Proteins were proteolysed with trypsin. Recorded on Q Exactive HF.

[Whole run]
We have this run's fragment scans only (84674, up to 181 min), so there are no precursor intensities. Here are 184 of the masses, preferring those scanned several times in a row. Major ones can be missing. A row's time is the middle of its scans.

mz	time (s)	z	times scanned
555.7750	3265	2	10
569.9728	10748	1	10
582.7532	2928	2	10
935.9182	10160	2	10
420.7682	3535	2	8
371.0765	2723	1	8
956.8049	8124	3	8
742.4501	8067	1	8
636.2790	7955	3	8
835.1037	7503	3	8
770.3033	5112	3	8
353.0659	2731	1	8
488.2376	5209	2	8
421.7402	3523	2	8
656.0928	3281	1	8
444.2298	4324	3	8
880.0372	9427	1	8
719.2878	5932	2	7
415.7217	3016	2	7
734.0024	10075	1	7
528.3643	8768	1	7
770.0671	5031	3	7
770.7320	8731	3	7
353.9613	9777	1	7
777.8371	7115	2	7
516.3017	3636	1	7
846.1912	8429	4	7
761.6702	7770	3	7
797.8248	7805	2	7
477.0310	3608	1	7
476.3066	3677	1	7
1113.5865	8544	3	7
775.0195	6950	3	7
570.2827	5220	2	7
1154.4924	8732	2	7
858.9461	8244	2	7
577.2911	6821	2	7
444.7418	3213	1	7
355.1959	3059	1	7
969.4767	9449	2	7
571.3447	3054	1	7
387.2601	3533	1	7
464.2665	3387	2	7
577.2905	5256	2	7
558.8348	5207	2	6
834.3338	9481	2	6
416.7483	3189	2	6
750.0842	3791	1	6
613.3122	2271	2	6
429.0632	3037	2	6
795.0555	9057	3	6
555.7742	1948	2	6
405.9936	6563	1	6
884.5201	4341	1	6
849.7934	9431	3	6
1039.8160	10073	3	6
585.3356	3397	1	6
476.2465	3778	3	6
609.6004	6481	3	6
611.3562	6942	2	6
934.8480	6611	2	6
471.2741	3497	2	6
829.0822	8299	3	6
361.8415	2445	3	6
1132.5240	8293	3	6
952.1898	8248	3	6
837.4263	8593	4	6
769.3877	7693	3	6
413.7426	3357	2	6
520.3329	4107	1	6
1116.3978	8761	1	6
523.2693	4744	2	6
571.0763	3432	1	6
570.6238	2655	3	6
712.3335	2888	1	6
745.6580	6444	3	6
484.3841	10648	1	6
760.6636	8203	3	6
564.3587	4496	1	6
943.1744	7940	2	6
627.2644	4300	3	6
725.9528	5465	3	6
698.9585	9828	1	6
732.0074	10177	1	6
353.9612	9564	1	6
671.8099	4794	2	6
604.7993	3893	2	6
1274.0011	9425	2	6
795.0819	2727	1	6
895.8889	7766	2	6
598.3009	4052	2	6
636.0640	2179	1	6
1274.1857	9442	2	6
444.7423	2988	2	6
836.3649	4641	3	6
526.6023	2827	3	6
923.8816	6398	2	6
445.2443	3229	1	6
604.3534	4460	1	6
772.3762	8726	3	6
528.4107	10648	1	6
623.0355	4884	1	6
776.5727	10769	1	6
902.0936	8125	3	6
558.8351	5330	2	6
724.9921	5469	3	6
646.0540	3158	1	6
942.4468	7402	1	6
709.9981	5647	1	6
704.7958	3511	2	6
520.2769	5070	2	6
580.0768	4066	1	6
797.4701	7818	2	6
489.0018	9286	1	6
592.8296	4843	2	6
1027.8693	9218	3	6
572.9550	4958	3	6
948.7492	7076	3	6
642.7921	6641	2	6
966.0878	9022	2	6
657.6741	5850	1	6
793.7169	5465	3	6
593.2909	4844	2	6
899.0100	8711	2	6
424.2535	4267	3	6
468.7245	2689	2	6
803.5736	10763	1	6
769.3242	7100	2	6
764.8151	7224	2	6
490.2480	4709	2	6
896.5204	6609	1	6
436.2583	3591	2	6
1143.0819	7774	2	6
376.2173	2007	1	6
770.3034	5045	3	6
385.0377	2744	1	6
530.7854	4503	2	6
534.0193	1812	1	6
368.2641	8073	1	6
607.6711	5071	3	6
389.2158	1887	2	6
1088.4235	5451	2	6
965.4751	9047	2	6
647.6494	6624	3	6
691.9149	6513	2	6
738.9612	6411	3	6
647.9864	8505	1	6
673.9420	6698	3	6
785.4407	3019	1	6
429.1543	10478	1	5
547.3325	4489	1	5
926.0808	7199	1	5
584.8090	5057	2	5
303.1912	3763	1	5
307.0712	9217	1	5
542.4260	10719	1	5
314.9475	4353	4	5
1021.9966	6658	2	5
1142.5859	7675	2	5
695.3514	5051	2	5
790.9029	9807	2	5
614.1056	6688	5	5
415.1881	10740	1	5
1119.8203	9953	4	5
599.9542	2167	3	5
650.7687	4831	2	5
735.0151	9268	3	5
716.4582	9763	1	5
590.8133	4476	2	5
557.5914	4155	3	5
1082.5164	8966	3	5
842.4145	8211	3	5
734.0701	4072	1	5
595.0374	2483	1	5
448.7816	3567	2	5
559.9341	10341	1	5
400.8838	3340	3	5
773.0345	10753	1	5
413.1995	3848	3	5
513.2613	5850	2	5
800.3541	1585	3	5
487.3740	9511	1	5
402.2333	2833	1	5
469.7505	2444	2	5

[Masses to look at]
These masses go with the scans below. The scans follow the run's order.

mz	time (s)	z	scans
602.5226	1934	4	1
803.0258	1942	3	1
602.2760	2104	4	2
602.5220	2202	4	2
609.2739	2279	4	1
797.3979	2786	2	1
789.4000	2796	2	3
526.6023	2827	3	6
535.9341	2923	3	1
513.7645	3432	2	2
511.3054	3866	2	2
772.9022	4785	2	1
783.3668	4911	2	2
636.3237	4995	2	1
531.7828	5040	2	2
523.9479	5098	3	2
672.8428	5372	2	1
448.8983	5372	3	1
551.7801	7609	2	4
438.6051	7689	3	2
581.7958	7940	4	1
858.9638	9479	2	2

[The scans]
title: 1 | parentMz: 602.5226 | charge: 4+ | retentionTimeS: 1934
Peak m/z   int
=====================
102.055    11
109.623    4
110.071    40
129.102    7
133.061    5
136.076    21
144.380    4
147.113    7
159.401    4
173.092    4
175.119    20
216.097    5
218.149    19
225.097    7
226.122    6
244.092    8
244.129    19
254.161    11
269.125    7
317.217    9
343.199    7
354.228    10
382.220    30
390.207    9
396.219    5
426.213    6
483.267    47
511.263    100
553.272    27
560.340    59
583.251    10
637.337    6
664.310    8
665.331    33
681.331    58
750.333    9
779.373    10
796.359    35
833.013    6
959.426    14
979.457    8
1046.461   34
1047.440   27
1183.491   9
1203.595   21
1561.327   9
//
First choice: RPGAEPGNEGSTAHSYN(deam)QYSQR (almost certain)
Identified fragments: y1 175.12, y3 390.21, y4 553.27, y5 681.33, y6 796.36, y7 959.43, y8 1046.46, y9 1183.49, y13^2+ 750.33, b2 254.16, b4 382.22, b5 511.26, b7 665.33, b8 779.37, y5-NH3 664.31, y9-H2O^2+ 583.25, a4 354.23, a5 483.27, int TA 173.09, int SQ 216.10, int HS 225.10, int NE 244.09, int PGN 269.13, immonium E 102.06, immonium H 110.07, immonium Y 136.08

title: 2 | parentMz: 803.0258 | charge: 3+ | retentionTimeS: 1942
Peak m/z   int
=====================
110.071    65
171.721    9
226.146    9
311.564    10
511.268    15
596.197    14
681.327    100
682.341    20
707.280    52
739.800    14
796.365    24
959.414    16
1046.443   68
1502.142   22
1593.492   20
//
Same neutral mass as scan 1, in a different charge state and at about the same time. Recurring here: that scan's b5, y5, y6, y7 and y8.
First choice: RPGAEPGNEGSTAHSYN(deam)QYSQR (about even)
Identified fragments: y5 681.33, y6 796.37, y7 959.41, y8 1046.44, b5 511.27, immonium H 110.07

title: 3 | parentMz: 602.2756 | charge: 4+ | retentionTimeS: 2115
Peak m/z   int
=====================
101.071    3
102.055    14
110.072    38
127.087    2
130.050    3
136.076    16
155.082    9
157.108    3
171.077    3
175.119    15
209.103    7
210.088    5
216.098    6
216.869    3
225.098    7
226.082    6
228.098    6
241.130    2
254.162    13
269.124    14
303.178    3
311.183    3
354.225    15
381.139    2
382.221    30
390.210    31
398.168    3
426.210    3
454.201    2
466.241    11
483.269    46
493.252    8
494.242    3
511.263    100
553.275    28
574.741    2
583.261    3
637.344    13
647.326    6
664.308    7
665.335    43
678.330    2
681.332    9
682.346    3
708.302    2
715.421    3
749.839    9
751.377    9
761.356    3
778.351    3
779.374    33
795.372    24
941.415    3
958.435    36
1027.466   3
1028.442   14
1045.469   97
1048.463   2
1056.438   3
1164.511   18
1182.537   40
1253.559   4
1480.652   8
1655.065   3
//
Compared with scan 1, the neutral mass is about 0.99 Da lighter. The peaks in common include scan 1's b4, b5, b7, b8, y1, y3, y4 and y5. Shifted by that mass, divided by the ion's charge: that scan's y6 to 795.37, y7 to 958.44, y8 to 1045.47, y13^2+ to 749.84.
First choice: RPGAEPGNEGSTAHSYNQYSQR (almost certain)
Identified fragments: y1 175.12, y2 303.18, y3 390.21, y4 553.28, y5 681.33, y6 795.37, y7 958.44, y8 1045.47, y9 1182.54, y10 1253.56, y13^2+ 749.84, y19^2+ 1048.46, b2 254.16, b3 311.18, b4 382.22, b5 511.26, b7 665.34, b8 779.37, y1-H2O 157.11, y5-NH3 664.31, y6-NH3 778.35, y7-NH3 941.42, y8-H2O 1027.47, y8-NH3 1028.44, y9-H2O 1164.51, y9-NH3^2+ 583.26, y13-H2O 1480.65, b5-H2O 493.25, b5-NH3 494.24, b7-H2O 647.33, a4 354.23, a5 483.27, a7 637.34, int PG-CO 127.09, int PG 155.08, int AH 209.10, int SQ 216.10, int HS 225.10, int PGN 269.12, int EPGN 398.17, immonium Q 101.07, immonium E 102.06, immonium H 110.07, immonium Y 136.08

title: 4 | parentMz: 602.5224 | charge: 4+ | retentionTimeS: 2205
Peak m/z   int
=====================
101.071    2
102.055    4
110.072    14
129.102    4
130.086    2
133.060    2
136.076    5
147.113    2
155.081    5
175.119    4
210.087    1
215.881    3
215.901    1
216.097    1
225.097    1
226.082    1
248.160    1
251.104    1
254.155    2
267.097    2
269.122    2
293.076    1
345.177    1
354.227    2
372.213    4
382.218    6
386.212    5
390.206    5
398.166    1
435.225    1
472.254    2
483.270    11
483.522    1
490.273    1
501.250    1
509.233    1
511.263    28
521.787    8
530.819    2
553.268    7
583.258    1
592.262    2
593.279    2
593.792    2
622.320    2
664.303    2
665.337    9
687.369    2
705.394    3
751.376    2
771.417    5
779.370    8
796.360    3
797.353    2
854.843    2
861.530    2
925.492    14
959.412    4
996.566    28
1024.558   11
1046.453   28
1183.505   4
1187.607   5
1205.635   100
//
The same precursor as scan 1, but 5 min later. Recurring here: scan 1's b8, y1, y3, y4, y6, y7, y8 and y9.
First choice: RPGAEPGNEGSTAHSYN(deam)QYSQR (more likely than not); RPGAEPGNEGSTAHSYNQ(deam)YSQR (less likely)
Identified fragments (top candidate): y1 175.12, y3 390.21, y4 553.27, y6 796.36, y7 959.41, y8 1046.45, y9 1183.51, y9^2+ 592.26, b4 382.22, b5 511.26, b7 665.34, b8 779.37, y5-NH3 664.30, y9-H2O^2+ 583.26, b16-H2O^2+ 797.35, a4 354.23, int PGN 269.12, int EPGN 398.17, int PGAEPG 509.23, immonium Q 101.07, immonium E 102.06, immonium H 110.07, immonium Y 136.08

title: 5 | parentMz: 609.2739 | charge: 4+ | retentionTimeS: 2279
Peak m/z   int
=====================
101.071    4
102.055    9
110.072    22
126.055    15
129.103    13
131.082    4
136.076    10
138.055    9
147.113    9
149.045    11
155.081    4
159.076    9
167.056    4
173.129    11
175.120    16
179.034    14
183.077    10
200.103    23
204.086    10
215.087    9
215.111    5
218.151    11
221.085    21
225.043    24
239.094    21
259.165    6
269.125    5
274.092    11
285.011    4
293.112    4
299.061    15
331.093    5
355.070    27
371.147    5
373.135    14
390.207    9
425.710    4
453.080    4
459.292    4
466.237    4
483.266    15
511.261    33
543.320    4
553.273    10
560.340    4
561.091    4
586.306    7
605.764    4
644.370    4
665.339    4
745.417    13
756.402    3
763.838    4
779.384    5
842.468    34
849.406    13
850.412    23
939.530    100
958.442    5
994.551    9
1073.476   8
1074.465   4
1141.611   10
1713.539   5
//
First choice: RPGAEPGNEGSTAHS(fo)YNQYSQR (about even)
Identified fragments: y1 175.12, y3 390.21, y4 553.27, y7 958.44, y8 1073.48, y9^2+ 605.76, y13^2+ 763.84, b5 511.26, b7 665.34, b8 779.38, a5 483.27, immonium Q 101.07, immonium E 102.06, immonium H 110.07, immonium Y 136.08

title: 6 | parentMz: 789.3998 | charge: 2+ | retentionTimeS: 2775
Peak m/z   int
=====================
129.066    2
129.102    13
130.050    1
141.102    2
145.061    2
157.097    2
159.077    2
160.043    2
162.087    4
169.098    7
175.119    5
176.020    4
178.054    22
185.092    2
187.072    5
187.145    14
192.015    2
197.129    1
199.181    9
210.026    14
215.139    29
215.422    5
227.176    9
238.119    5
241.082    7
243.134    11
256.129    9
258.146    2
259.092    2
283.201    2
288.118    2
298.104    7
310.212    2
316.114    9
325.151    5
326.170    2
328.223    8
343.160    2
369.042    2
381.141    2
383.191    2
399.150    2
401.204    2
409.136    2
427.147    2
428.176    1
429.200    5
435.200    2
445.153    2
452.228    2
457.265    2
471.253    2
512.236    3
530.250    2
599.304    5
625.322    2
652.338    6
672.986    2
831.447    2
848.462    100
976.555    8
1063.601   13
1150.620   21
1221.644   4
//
First choice: GDSPASSKPVSINYR (almost certain)
Identified fragments: y1 175.12, y3 452.23, y5 652.34, y7 848.46, y8 976.56, y9 1063.60, y10 1150.62, y11 1221.64, b5 428.18, y3-NH3 435.20, y7-NH3 831.45, a2 145.06, int SPA-H2O 238.12, int SPA 256.13, int SPAS 343.16, int PASSK 471.25

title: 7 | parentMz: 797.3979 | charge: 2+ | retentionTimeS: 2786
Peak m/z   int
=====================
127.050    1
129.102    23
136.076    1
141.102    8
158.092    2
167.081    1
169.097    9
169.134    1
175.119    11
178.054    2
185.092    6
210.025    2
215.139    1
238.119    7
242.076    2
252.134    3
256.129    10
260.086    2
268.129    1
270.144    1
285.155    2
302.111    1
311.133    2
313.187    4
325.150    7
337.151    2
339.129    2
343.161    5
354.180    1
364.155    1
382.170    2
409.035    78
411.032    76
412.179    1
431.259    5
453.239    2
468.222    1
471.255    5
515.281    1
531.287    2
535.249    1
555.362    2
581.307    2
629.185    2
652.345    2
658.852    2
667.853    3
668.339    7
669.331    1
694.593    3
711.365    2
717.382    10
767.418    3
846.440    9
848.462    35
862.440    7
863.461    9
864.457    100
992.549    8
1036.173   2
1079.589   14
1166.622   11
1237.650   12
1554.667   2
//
First choice: unknown

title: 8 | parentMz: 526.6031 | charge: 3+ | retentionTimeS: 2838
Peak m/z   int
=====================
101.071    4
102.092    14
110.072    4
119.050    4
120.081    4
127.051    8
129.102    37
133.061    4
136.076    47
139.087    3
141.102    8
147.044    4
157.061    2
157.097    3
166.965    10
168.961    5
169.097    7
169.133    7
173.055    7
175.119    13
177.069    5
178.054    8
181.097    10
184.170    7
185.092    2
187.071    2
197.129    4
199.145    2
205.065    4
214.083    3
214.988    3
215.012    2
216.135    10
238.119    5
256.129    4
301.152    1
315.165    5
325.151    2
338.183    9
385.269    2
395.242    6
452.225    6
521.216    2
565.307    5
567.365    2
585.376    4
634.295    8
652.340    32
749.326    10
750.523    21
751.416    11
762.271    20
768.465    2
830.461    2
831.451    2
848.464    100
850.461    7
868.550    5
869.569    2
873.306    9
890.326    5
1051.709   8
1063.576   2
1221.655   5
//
Same neutral mass as scan 6, at another charge. Shared peaks include scan 6's y1, y3, y5, y7 and y11.
First choice: GDSPASSKPVSINYR (almost certain)
Identified fragments: y1 175.12, y2 338.18, y3 452.23, y4 565.31, y5 652.34, y6 751.42, y7 848.46, y9 1063.58, y11 1221.66, b2 173.06, y7-H2O 830.46, int PA-CO 141.10, int SP-CO 157.10, int PA 169.10, int PV-CO 169.13, int SP 185.09, int PV 197.13, int SK 216.14, int SPA-H2O 238.12, int SPA 256.13, int SIN 315.17, immonium Y 136.08

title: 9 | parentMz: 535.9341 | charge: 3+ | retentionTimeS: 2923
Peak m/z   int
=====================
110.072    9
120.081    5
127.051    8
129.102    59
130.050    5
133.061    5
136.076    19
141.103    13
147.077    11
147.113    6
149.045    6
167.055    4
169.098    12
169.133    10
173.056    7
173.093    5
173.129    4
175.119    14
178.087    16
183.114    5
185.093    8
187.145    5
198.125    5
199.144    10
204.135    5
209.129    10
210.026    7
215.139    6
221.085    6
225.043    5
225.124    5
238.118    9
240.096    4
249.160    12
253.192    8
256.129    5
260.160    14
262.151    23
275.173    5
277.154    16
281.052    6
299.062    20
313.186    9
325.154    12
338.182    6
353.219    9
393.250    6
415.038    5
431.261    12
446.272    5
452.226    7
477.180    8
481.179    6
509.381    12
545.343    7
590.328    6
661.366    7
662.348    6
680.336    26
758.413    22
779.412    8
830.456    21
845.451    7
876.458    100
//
Against scan 8, the neutral mass is about 27.99 Da heavier. Shared peaks include scan 8's b2, y1, y2 and y3. Shifted by that mass: that scan's y5 to 680.34, y6 to 779.41, y7 to 876.46.
First choice: GDSPASSKPVS(fo)INYR (highly likely)
Identified fragments: y1 175.12, y2 338.18, y3 452.23, y5 680.34, y6 779.41, y7 876.46, b2 173.06, int SPA-H2O 238.12, int SPA 256.13, int SKP 313.19, immonium Y 136.08

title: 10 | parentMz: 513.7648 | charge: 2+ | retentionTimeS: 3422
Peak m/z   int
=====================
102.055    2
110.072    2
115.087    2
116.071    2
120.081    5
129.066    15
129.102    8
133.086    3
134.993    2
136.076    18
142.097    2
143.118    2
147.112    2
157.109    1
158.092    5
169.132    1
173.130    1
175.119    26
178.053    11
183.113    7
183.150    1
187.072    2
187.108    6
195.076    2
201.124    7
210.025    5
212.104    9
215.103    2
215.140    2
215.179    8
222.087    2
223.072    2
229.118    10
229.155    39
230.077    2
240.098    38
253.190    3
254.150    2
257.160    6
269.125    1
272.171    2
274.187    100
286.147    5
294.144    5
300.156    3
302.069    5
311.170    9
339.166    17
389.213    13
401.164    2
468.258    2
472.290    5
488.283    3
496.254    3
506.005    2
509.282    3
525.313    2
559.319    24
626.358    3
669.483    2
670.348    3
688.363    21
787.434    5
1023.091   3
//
First choice: (pyro)-QQVEAVDVR (almost certain)
Identified fragments: y1 175.12, y2 274.19, y3 389.21, y4 488.28, y5 559.32, y6 688.36, y7 787.43, b2 240.10, b3 339.17, y1-H2O 157.11, y1-NH3 158.09, y2-NH3 257.16, y6-H2O 670.35, b2-H2O 222.09, b2-NH3 223.07, a2 212.10, a3 311.17, int VD-CO 187.11, int VE-CO 201.12, int VD 215.10, int VE 229.12, int VEA 300.16, immonium E 102.06

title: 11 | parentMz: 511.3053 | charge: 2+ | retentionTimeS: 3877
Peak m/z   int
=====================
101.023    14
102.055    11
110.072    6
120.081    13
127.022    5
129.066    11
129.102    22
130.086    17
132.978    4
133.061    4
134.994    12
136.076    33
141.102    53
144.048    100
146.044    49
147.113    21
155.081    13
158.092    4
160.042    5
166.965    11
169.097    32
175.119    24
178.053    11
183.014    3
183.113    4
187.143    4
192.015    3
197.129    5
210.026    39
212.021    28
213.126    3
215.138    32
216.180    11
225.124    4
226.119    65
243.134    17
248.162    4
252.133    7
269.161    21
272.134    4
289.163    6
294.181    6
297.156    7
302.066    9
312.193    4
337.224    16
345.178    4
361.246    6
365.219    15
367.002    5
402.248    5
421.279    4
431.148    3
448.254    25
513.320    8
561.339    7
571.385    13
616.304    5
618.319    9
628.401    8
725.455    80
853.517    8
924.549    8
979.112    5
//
First choice: PAGAPGPLTLK (almost certain)
Identified fragments: y1 147.11, y3 361.25, y5 571.39, y6 628.40, y7 725.46, y9 853.52, y10 924.55, b2 169.10, b3 226.12, b4 297.16, y1-H2O 129.10, y1-NH3 130.09, a2 141.10, a4 269.16, int PGP 252.13, int PLT-H2O 294.18, int PLT 312.19, int PGPL 365.22

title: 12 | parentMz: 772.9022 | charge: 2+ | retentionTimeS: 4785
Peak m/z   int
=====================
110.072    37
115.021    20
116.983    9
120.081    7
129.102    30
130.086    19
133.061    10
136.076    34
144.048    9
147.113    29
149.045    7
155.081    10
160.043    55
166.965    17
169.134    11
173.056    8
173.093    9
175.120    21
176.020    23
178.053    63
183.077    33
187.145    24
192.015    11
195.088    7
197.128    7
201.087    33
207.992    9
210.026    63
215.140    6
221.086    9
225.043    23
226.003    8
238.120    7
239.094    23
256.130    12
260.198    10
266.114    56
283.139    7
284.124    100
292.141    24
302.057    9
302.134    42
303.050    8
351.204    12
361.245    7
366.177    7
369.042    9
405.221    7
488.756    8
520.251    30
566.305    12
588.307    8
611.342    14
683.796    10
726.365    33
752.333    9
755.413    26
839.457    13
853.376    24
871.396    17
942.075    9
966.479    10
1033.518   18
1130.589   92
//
First choice: EATIPGHLN(deam)SYTIK (almost certain)
Identified fragments: y1 147.11, y2 260.20, y3 361.25, y5 611.34, y6 726.37, y7 839.46, y8^2+ 488.76, y9 1033.52, y10 1130.59, b2 201.09, b3 302.13, y1-H2O 129.10, y1-NH3 130.09, b2-H2O 183.08, b3-H2O 284.12, a2 173.09, int PGH 292.14, int HLN(deam) 366.18, int PGHLN(deam) 520.25, immonium H 110.07, immonium Y 136.08

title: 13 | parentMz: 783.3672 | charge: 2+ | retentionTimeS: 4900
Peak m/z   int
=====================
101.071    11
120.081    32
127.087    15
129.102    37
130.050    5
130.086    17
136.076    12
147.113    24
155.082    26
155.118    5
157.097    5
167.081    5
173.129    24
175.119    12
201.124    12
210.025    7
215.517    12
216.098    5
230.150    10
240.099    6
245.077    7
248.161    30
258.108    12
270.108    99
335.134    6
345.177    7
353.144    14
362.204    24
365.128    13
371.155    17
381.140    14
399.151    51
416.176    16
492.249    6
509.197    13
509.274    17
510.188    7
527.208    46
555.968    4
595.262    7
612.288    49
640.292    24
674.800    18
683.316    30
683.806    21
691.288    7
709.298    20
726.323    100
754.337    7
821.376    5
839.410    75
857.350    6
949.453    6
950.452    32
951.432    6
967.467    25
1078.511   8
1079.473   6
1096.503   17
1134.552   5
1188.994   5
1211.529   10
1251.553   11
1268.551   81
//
First choice: LSPGDEQINCFNTK (highly likely)
Identified fragments: y1 147.11, y2 248.16, y3 362.20, y4 509.27, y5 612.29, y6 726.32, y7 839.41, y8 967.47, y9 1096.50, y10 1211.53, y11 1268.55, y12^2+ 683.32, b2 201.12, y1-H2O 129.10, y1-NH3 130.09, y2-H2O 230.15, y3-NH3 345.18, y4-NH3 492.25, y5-NH3 595.26, y6-NH3 709.30, y8-H2O 949.45, y8-NH3 950.45, y9-H2O 1078.51, y9-NH3 1079.47, y11-NH3 1251.55, y12-NH3^2+ 674.80, a2 173.13, int PG-CO 127.09, int PG 155.08, int NT 216.10, int EQ-H2O 240.10, int DE 245.08, int EQ 258.11, int PGD 270.11, int NCF 365.13, int PGDE 399.15, int PGDEQ 527.21, int PGDEQI 640.29, immonium Q 101.07, immonium F 120.08

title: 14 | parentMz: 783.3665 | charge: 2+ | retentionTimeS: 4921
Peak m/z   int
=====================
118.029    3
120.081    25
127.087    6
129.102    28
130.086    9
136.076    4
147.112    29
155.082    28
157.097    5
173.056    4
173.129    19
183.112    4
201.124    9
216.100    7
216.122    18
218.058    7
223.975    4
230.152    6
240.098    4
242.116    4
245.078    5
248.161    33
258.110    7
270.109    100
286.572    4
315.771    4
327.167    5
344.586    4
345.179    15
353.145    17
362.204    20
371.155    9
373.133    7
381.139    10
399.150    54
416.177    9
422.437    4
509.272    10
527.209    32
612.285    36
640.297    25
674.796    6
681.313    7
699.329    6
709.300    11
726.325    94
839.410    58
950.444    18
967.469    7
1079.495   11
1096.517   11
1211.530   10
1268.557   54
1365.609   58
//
Same precursor as scan 13 and at about the same time. Recurring here: that scan's y4, y5, y6, y7, y8, y9, y10 and y11.
First choice: LSPGDEQINCFNTK (highly likely)
Identified fragments: y1 147.11, y2 248.16, y3 362.20, y4 509.27, y5 612.29, y6 726.33, y7 839.41, y8 967.47, y9 1096.52, y10 1211.53, y11 1268.56, y12 1365.61, b2 201.12, y1-H2O 129.10, y1-NH3 130.09, y2-H2O 230.15, y3-NH3 345.18, y6-NH3 709.30, y8-NH3 950.44, y12-NH3^2+ 674.80, b2-H2O 183.11, a2 173.13, int PG-CO 127.09, int PG 155.08, int GD 173.06, int NT 216.10, int NC 218.06, int EQ-H2O 240.10, int SPG 242.12, int DE 245.08, int EQ 258.11, int PGD 270.11, int DEQ 373.13, int PGDE 399.15, int PGDEQ 527.21, int PGDEQI 640.30, immonium F 120.08

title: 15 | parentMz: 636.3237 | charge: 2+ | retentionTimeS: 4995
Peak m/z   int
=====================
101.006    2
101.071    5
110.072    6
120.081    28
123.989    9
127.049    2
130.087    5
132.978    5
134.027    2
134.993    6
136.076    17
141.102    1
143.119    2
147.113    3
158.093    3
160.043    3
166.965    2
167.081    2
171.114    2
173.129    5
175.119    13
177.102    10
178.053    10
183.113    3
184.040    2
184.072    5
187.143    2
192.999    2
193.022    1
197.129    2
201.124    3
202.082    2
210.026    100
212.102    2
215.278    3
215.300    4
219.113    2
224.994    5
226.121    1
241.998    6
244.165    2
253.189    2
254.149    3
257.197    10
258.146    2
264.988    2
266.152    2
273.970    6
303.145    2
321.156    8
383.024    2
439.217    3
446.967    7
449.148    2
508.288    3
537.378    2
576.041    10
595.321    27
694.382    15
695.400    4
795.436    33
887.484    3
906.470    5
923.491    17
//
First choice: GSGFQTVSGLYR (almost certain)
Identified fragments: y1 175.12, y4 508.29, y5 595.32, y6 694.38, y7 795.44, y8 923.49, b3 202.08, y1-NH3 158.09, y2-NH3 321.16, y8-NH3 906.47, b2-H2O 127.05, b3-H2O 184.07, int SGL 258.15, immonium Q 101.07, immonium F 120.08, immonium Y 136.08

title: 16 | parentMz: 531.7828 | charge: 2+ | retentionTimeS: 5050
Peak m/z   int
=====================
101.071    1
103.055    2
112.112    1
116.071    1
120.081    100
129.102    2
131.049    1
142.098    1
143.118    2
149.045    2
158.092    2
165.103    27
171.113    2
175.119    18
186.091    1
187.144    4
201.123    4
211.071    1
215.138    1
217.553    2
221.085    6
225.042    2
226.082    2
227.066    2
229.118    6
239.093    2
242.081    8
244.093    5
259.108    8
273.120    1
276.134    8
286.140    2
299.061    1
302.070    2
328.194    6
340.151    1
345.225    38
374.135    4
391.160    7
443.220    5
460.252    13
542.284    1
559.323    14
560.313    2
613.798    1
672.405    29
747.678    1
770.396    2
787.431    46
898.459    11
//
First choice: FQDLVDAVR (almost certain)
Identified fragments: y1 175.12, y3 345.23, y4 460.25, y5 559.32, y6 672.41, y7 787.43, b2 276.13, b3 391.16, y1-NH3 158.09, y8-NH3 898.46, b2-NH3 259.11, b3-NH3 374.14, int AV-CO 143.12, int AV 171.11, int DL-CO 201.12, int DL 229.12, int QD 244.09, int VDA 286.14, immonium Q 101.07, immonium F 120.08

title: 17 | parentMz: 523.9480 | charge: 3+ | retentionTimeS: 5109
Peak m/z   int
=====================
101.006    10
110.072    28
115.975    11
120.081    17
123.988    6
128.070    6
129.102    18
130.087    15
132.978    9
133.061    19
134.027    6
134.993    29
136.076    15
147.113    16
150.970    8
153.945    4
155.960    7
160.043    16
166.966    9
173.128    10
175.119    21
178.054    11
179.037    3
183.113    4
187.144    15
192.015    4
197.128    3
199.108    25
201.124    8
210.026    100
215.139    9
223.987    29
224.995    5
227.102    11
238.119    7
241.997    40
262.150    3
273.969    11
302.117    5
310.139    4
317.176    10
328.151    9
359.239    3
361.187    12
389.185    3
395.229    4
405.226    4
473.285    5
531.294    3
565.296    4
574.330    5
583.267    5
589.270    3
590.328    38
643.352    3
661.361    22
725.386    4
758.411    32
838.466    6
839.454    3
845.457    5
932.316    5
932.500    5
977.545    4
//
First choice: (+26)-EATIPGHLNSYTIK (about even)
Identified fragments: y1 147.11, y6 725.39, y7 838.47, y10^2+ 565.30, b2 227.10, b3 328.15, b8 845.46, y1-H2O 129.10, y1-NH3 130.09, b3-H2O 310.14, a1 128.07, a2 199.11, immonium H 110.07, immonium Y 136.08

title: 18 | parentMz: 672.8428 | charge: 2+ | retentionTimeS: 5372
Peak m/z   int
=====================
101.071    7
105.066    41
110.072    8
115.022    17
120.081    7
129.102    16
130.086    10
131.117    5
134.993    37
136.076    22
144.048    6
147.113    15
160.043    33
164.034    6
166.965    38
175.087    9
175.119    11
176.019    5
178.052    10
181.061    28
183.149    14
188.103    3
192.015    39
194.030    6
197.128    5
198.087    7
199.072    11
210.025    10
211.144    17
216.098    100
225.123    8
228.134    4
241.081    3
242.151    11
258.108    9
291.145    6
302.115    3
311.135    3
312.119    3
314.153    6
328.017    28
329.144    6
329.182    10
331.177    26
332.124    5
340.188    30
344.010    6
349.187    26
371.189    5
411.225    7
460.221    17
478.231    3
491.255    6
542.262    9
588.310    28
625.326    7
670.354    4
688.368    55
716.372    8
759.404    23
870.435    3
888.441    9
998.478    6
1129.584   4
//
First choice: SQLQEAPLEW(ox)K (highly likely)
Identified fragments: y1 147.11, y2 349.19, y3 478.23, y5 688.37, y6 759.40, y7 888.44, y9 1129.58, b2 216.10, b3 329.18, y1-H2O 129.10, y1-NH3 130.09, y2-H2O 331.18, y3-H2O 460.22, y5-H2O 670.35, y7-H2O 870.44, b2-H2O 198.09, b2-NH3 199.07, a2 188.10, int QEA-H2O 311.14, int QEA 329.14, int PLE 340.19, int EAPL 411.23, int PLEW(ox) 542.26, immonium Q 101.07

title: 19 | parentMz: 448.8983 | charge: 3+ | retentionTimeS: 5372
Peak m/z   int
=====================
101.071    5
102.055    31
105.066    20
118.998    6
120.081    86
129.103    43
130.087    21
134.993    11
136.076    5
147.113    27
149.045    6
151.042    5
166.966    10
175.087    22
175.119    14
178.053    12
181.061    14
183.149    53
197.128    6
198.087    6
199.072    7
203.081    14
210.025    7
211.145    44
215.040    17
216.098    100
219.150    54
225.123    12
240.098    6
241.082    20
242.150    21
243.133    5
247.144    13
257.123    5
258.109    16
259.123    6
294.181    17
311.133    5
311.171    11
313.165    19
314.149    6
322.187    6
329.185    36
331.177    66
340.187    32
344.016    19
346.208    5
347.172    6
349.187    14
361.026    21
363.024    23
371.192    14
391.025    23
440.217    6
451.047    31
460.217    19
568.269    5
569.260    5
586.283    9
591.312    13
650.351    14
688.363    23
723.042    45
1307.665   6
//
Same neutral mass as scan 18, at another charge and at about the same time. Shared peaks include that scan's b2, b3, y1, y2 and y5.
First choice: SQLQEAPLEW(ox)K (highly likely)
Identified fragments: y1 147.11, y2 349.19, y4 591.31, y5 688.36, b2 216.10, b3 329.19, b5 586.28, y1-H2O 129.10, y1-NH3 130.09, y2-H2O 331.18, y3-H2O 460.22, b2-H2O 198.09, b2-NH3 199.07, b3-H2O 311.17, b4-NH3 440.22, b5-H2O 568.27, b5-NH3 569.26, int PLE 340.19, int LQE 371.19, immonium Q 101.07, immonium E 102.06

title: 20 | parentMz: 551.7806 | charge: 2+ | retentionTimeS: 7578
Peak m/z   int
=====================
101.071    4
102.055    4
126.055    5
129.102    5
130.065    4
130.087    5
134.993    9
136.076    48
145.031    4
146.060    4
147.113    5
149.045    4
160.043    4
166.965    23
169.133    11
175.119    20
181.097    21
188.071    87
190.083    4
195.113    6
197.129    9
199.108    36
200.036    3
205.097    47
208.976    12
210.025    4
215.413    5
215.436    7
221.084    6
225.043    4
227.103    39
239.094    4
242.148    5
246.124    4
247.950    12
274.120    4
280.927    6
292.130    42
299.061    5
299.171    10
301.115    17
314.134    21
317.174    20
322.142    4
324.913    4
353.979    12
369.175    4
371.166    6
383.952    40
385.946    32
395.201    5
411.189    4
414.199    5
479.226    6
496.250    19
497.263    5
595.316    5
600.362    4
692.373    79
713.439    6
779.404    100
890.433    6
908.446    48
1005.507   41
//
First choice: PPESPVTGYR (almost certain)
Identified fragments: y1 175.12, y3 395.20, y4 496.25, y5 595.32, y6 692.37, y7 779.40, y8 908.45, y9 1005.51, b2 195.11, b4 411.19, y4-NH3 479.23, y8-H2O 890.43, int PES 314.13, int TGY 322.14, immonium E 102.06, immonium Y 136.08

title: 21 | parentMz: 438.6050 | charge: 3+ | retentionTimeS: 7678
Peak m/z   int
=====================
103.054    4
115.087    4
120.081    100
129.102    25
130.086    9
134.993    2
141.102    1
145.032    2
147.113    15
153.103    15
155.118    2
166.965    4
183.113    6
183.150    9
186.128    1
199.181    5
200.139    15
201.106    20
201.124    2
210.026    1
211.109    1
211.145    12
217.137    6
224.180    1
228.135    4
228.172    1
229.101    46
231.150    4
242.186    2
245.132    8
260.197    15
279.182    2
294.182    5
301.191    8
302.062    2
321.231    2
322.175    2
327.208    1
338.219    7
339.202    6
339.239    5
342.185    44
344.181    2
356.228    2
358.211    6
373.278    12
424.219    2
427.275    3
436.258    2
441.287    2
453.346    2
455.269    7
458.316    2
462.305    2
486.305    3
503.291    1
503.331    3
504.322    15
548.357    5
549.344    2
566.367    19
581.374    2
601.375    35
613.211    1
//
First choice: NLKPLFPMLLK (almost certain)
Identified fragments: y1 147.11, y2 260.20, y3 373.28, y4 504.32, y5 601.38, y5^2+ 301.19, b2 228.14, b3 356.23, b5 566.37, y1-H2O 129.10, y1-NH3 130.09, y2-H2O 242.19, b2-NH3 211.11, b3-H2O 338.22, b3-NH3 339.20, b4-NH3 436.26, b5-H2O 548.36, b5-NH3 549.34, a2 200.14, int PL-CO 183.15, int PM-CO 201.11, int PL 211.15, int ML-CO 217.14, int PM 229.10, int ML 245.13, int LKP 339.24, int PML 342.19, int PLF 358.21, int PLFP 455.27, int KPLF 486.31, immonium F 120.08

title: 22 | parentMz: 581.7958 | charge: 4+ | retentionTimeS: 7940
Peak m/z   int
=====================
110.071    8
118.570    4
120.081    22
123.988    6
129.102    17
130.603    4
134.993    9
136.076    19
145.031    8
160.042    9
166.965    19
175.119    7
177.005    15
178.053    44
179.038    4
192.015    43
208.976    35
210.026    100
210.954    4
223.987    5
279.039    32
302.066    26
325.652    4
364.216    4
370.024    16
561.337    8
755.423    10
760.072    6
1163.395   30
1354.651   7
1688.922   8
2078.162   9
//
First choice: none found

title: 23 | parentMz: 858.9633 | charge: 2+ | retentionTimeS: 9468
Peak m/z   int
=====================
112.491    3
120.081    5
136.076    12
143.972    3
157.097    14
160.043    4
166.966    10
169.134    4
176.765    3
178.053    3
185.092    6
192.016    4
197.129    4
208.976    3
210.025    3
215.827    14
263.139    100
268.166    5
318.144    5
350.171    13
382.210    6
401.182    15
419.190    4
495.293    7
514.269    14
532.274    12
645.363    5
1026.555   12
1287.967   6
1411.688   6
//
First choice: IPGYTIPVANIEVSPF (highly likely)
Identified fragments: y2 263.14, y3 350.17, b3 268.17, b5 532.27, b6 645.36, b10 1026.56, b5-H2O 514.27, int SP-CO 157.10, int PV-CO 169.13, int SP 185.09, int PV 197.13, int PGY 318.14, int PVAN 382.21, int PGYT 419.19, int PVANI 495.29, immonium F 120.08, immonium Y 136.08

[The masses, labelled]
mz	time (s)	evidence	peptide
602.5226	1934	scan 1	RPGAEPGNEGSTAHSYN(deam)QYSQR
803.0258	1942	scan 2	RPGAEPGNEGSTAHSYN(deam)QYSQR (uncertain)
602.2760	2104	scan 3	RPGAEPGNEGSTAHSYNQYSQR
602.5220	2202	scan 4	RPGAEPGNEGSTAHSYN(deam)QYSQR (site uncertain)
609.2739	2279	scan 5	RPGAEPGNEGSTAHS(fo)YNQYSQR (only a guess)
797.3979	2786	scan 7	not assigned
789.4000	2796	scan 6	GDSPASSKPVSINYR
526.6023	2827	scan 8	GDSPASSKPVSINYR
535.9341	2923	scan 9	GDSPASSKPVS(fo)INYR
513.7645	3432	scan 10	(pyro)-QQVEAVDVR
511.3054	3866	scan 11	PAGAPGPLTLK
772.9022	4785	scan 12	EATIPGHLN(deam)SYTIK
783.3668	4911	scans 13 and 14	LSPGDEQINCFNTK
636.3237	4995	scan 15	GSGFQTVSGLYR
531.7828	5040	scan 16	FQDLVDAVR
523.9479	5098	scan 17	(+26)-EATIPGHLNSYTIK (only a guess)
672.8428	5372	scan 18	SQLQEAPLEW(ox)K
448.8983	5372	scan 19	SQLQEAPLEW(ox)K
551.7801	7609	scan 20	PPESPVTGYR
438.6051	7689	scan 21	NLKPLFPMLLK
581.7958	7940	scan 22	not assigned
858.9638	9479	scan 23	IPGYTIPVANIEVSPF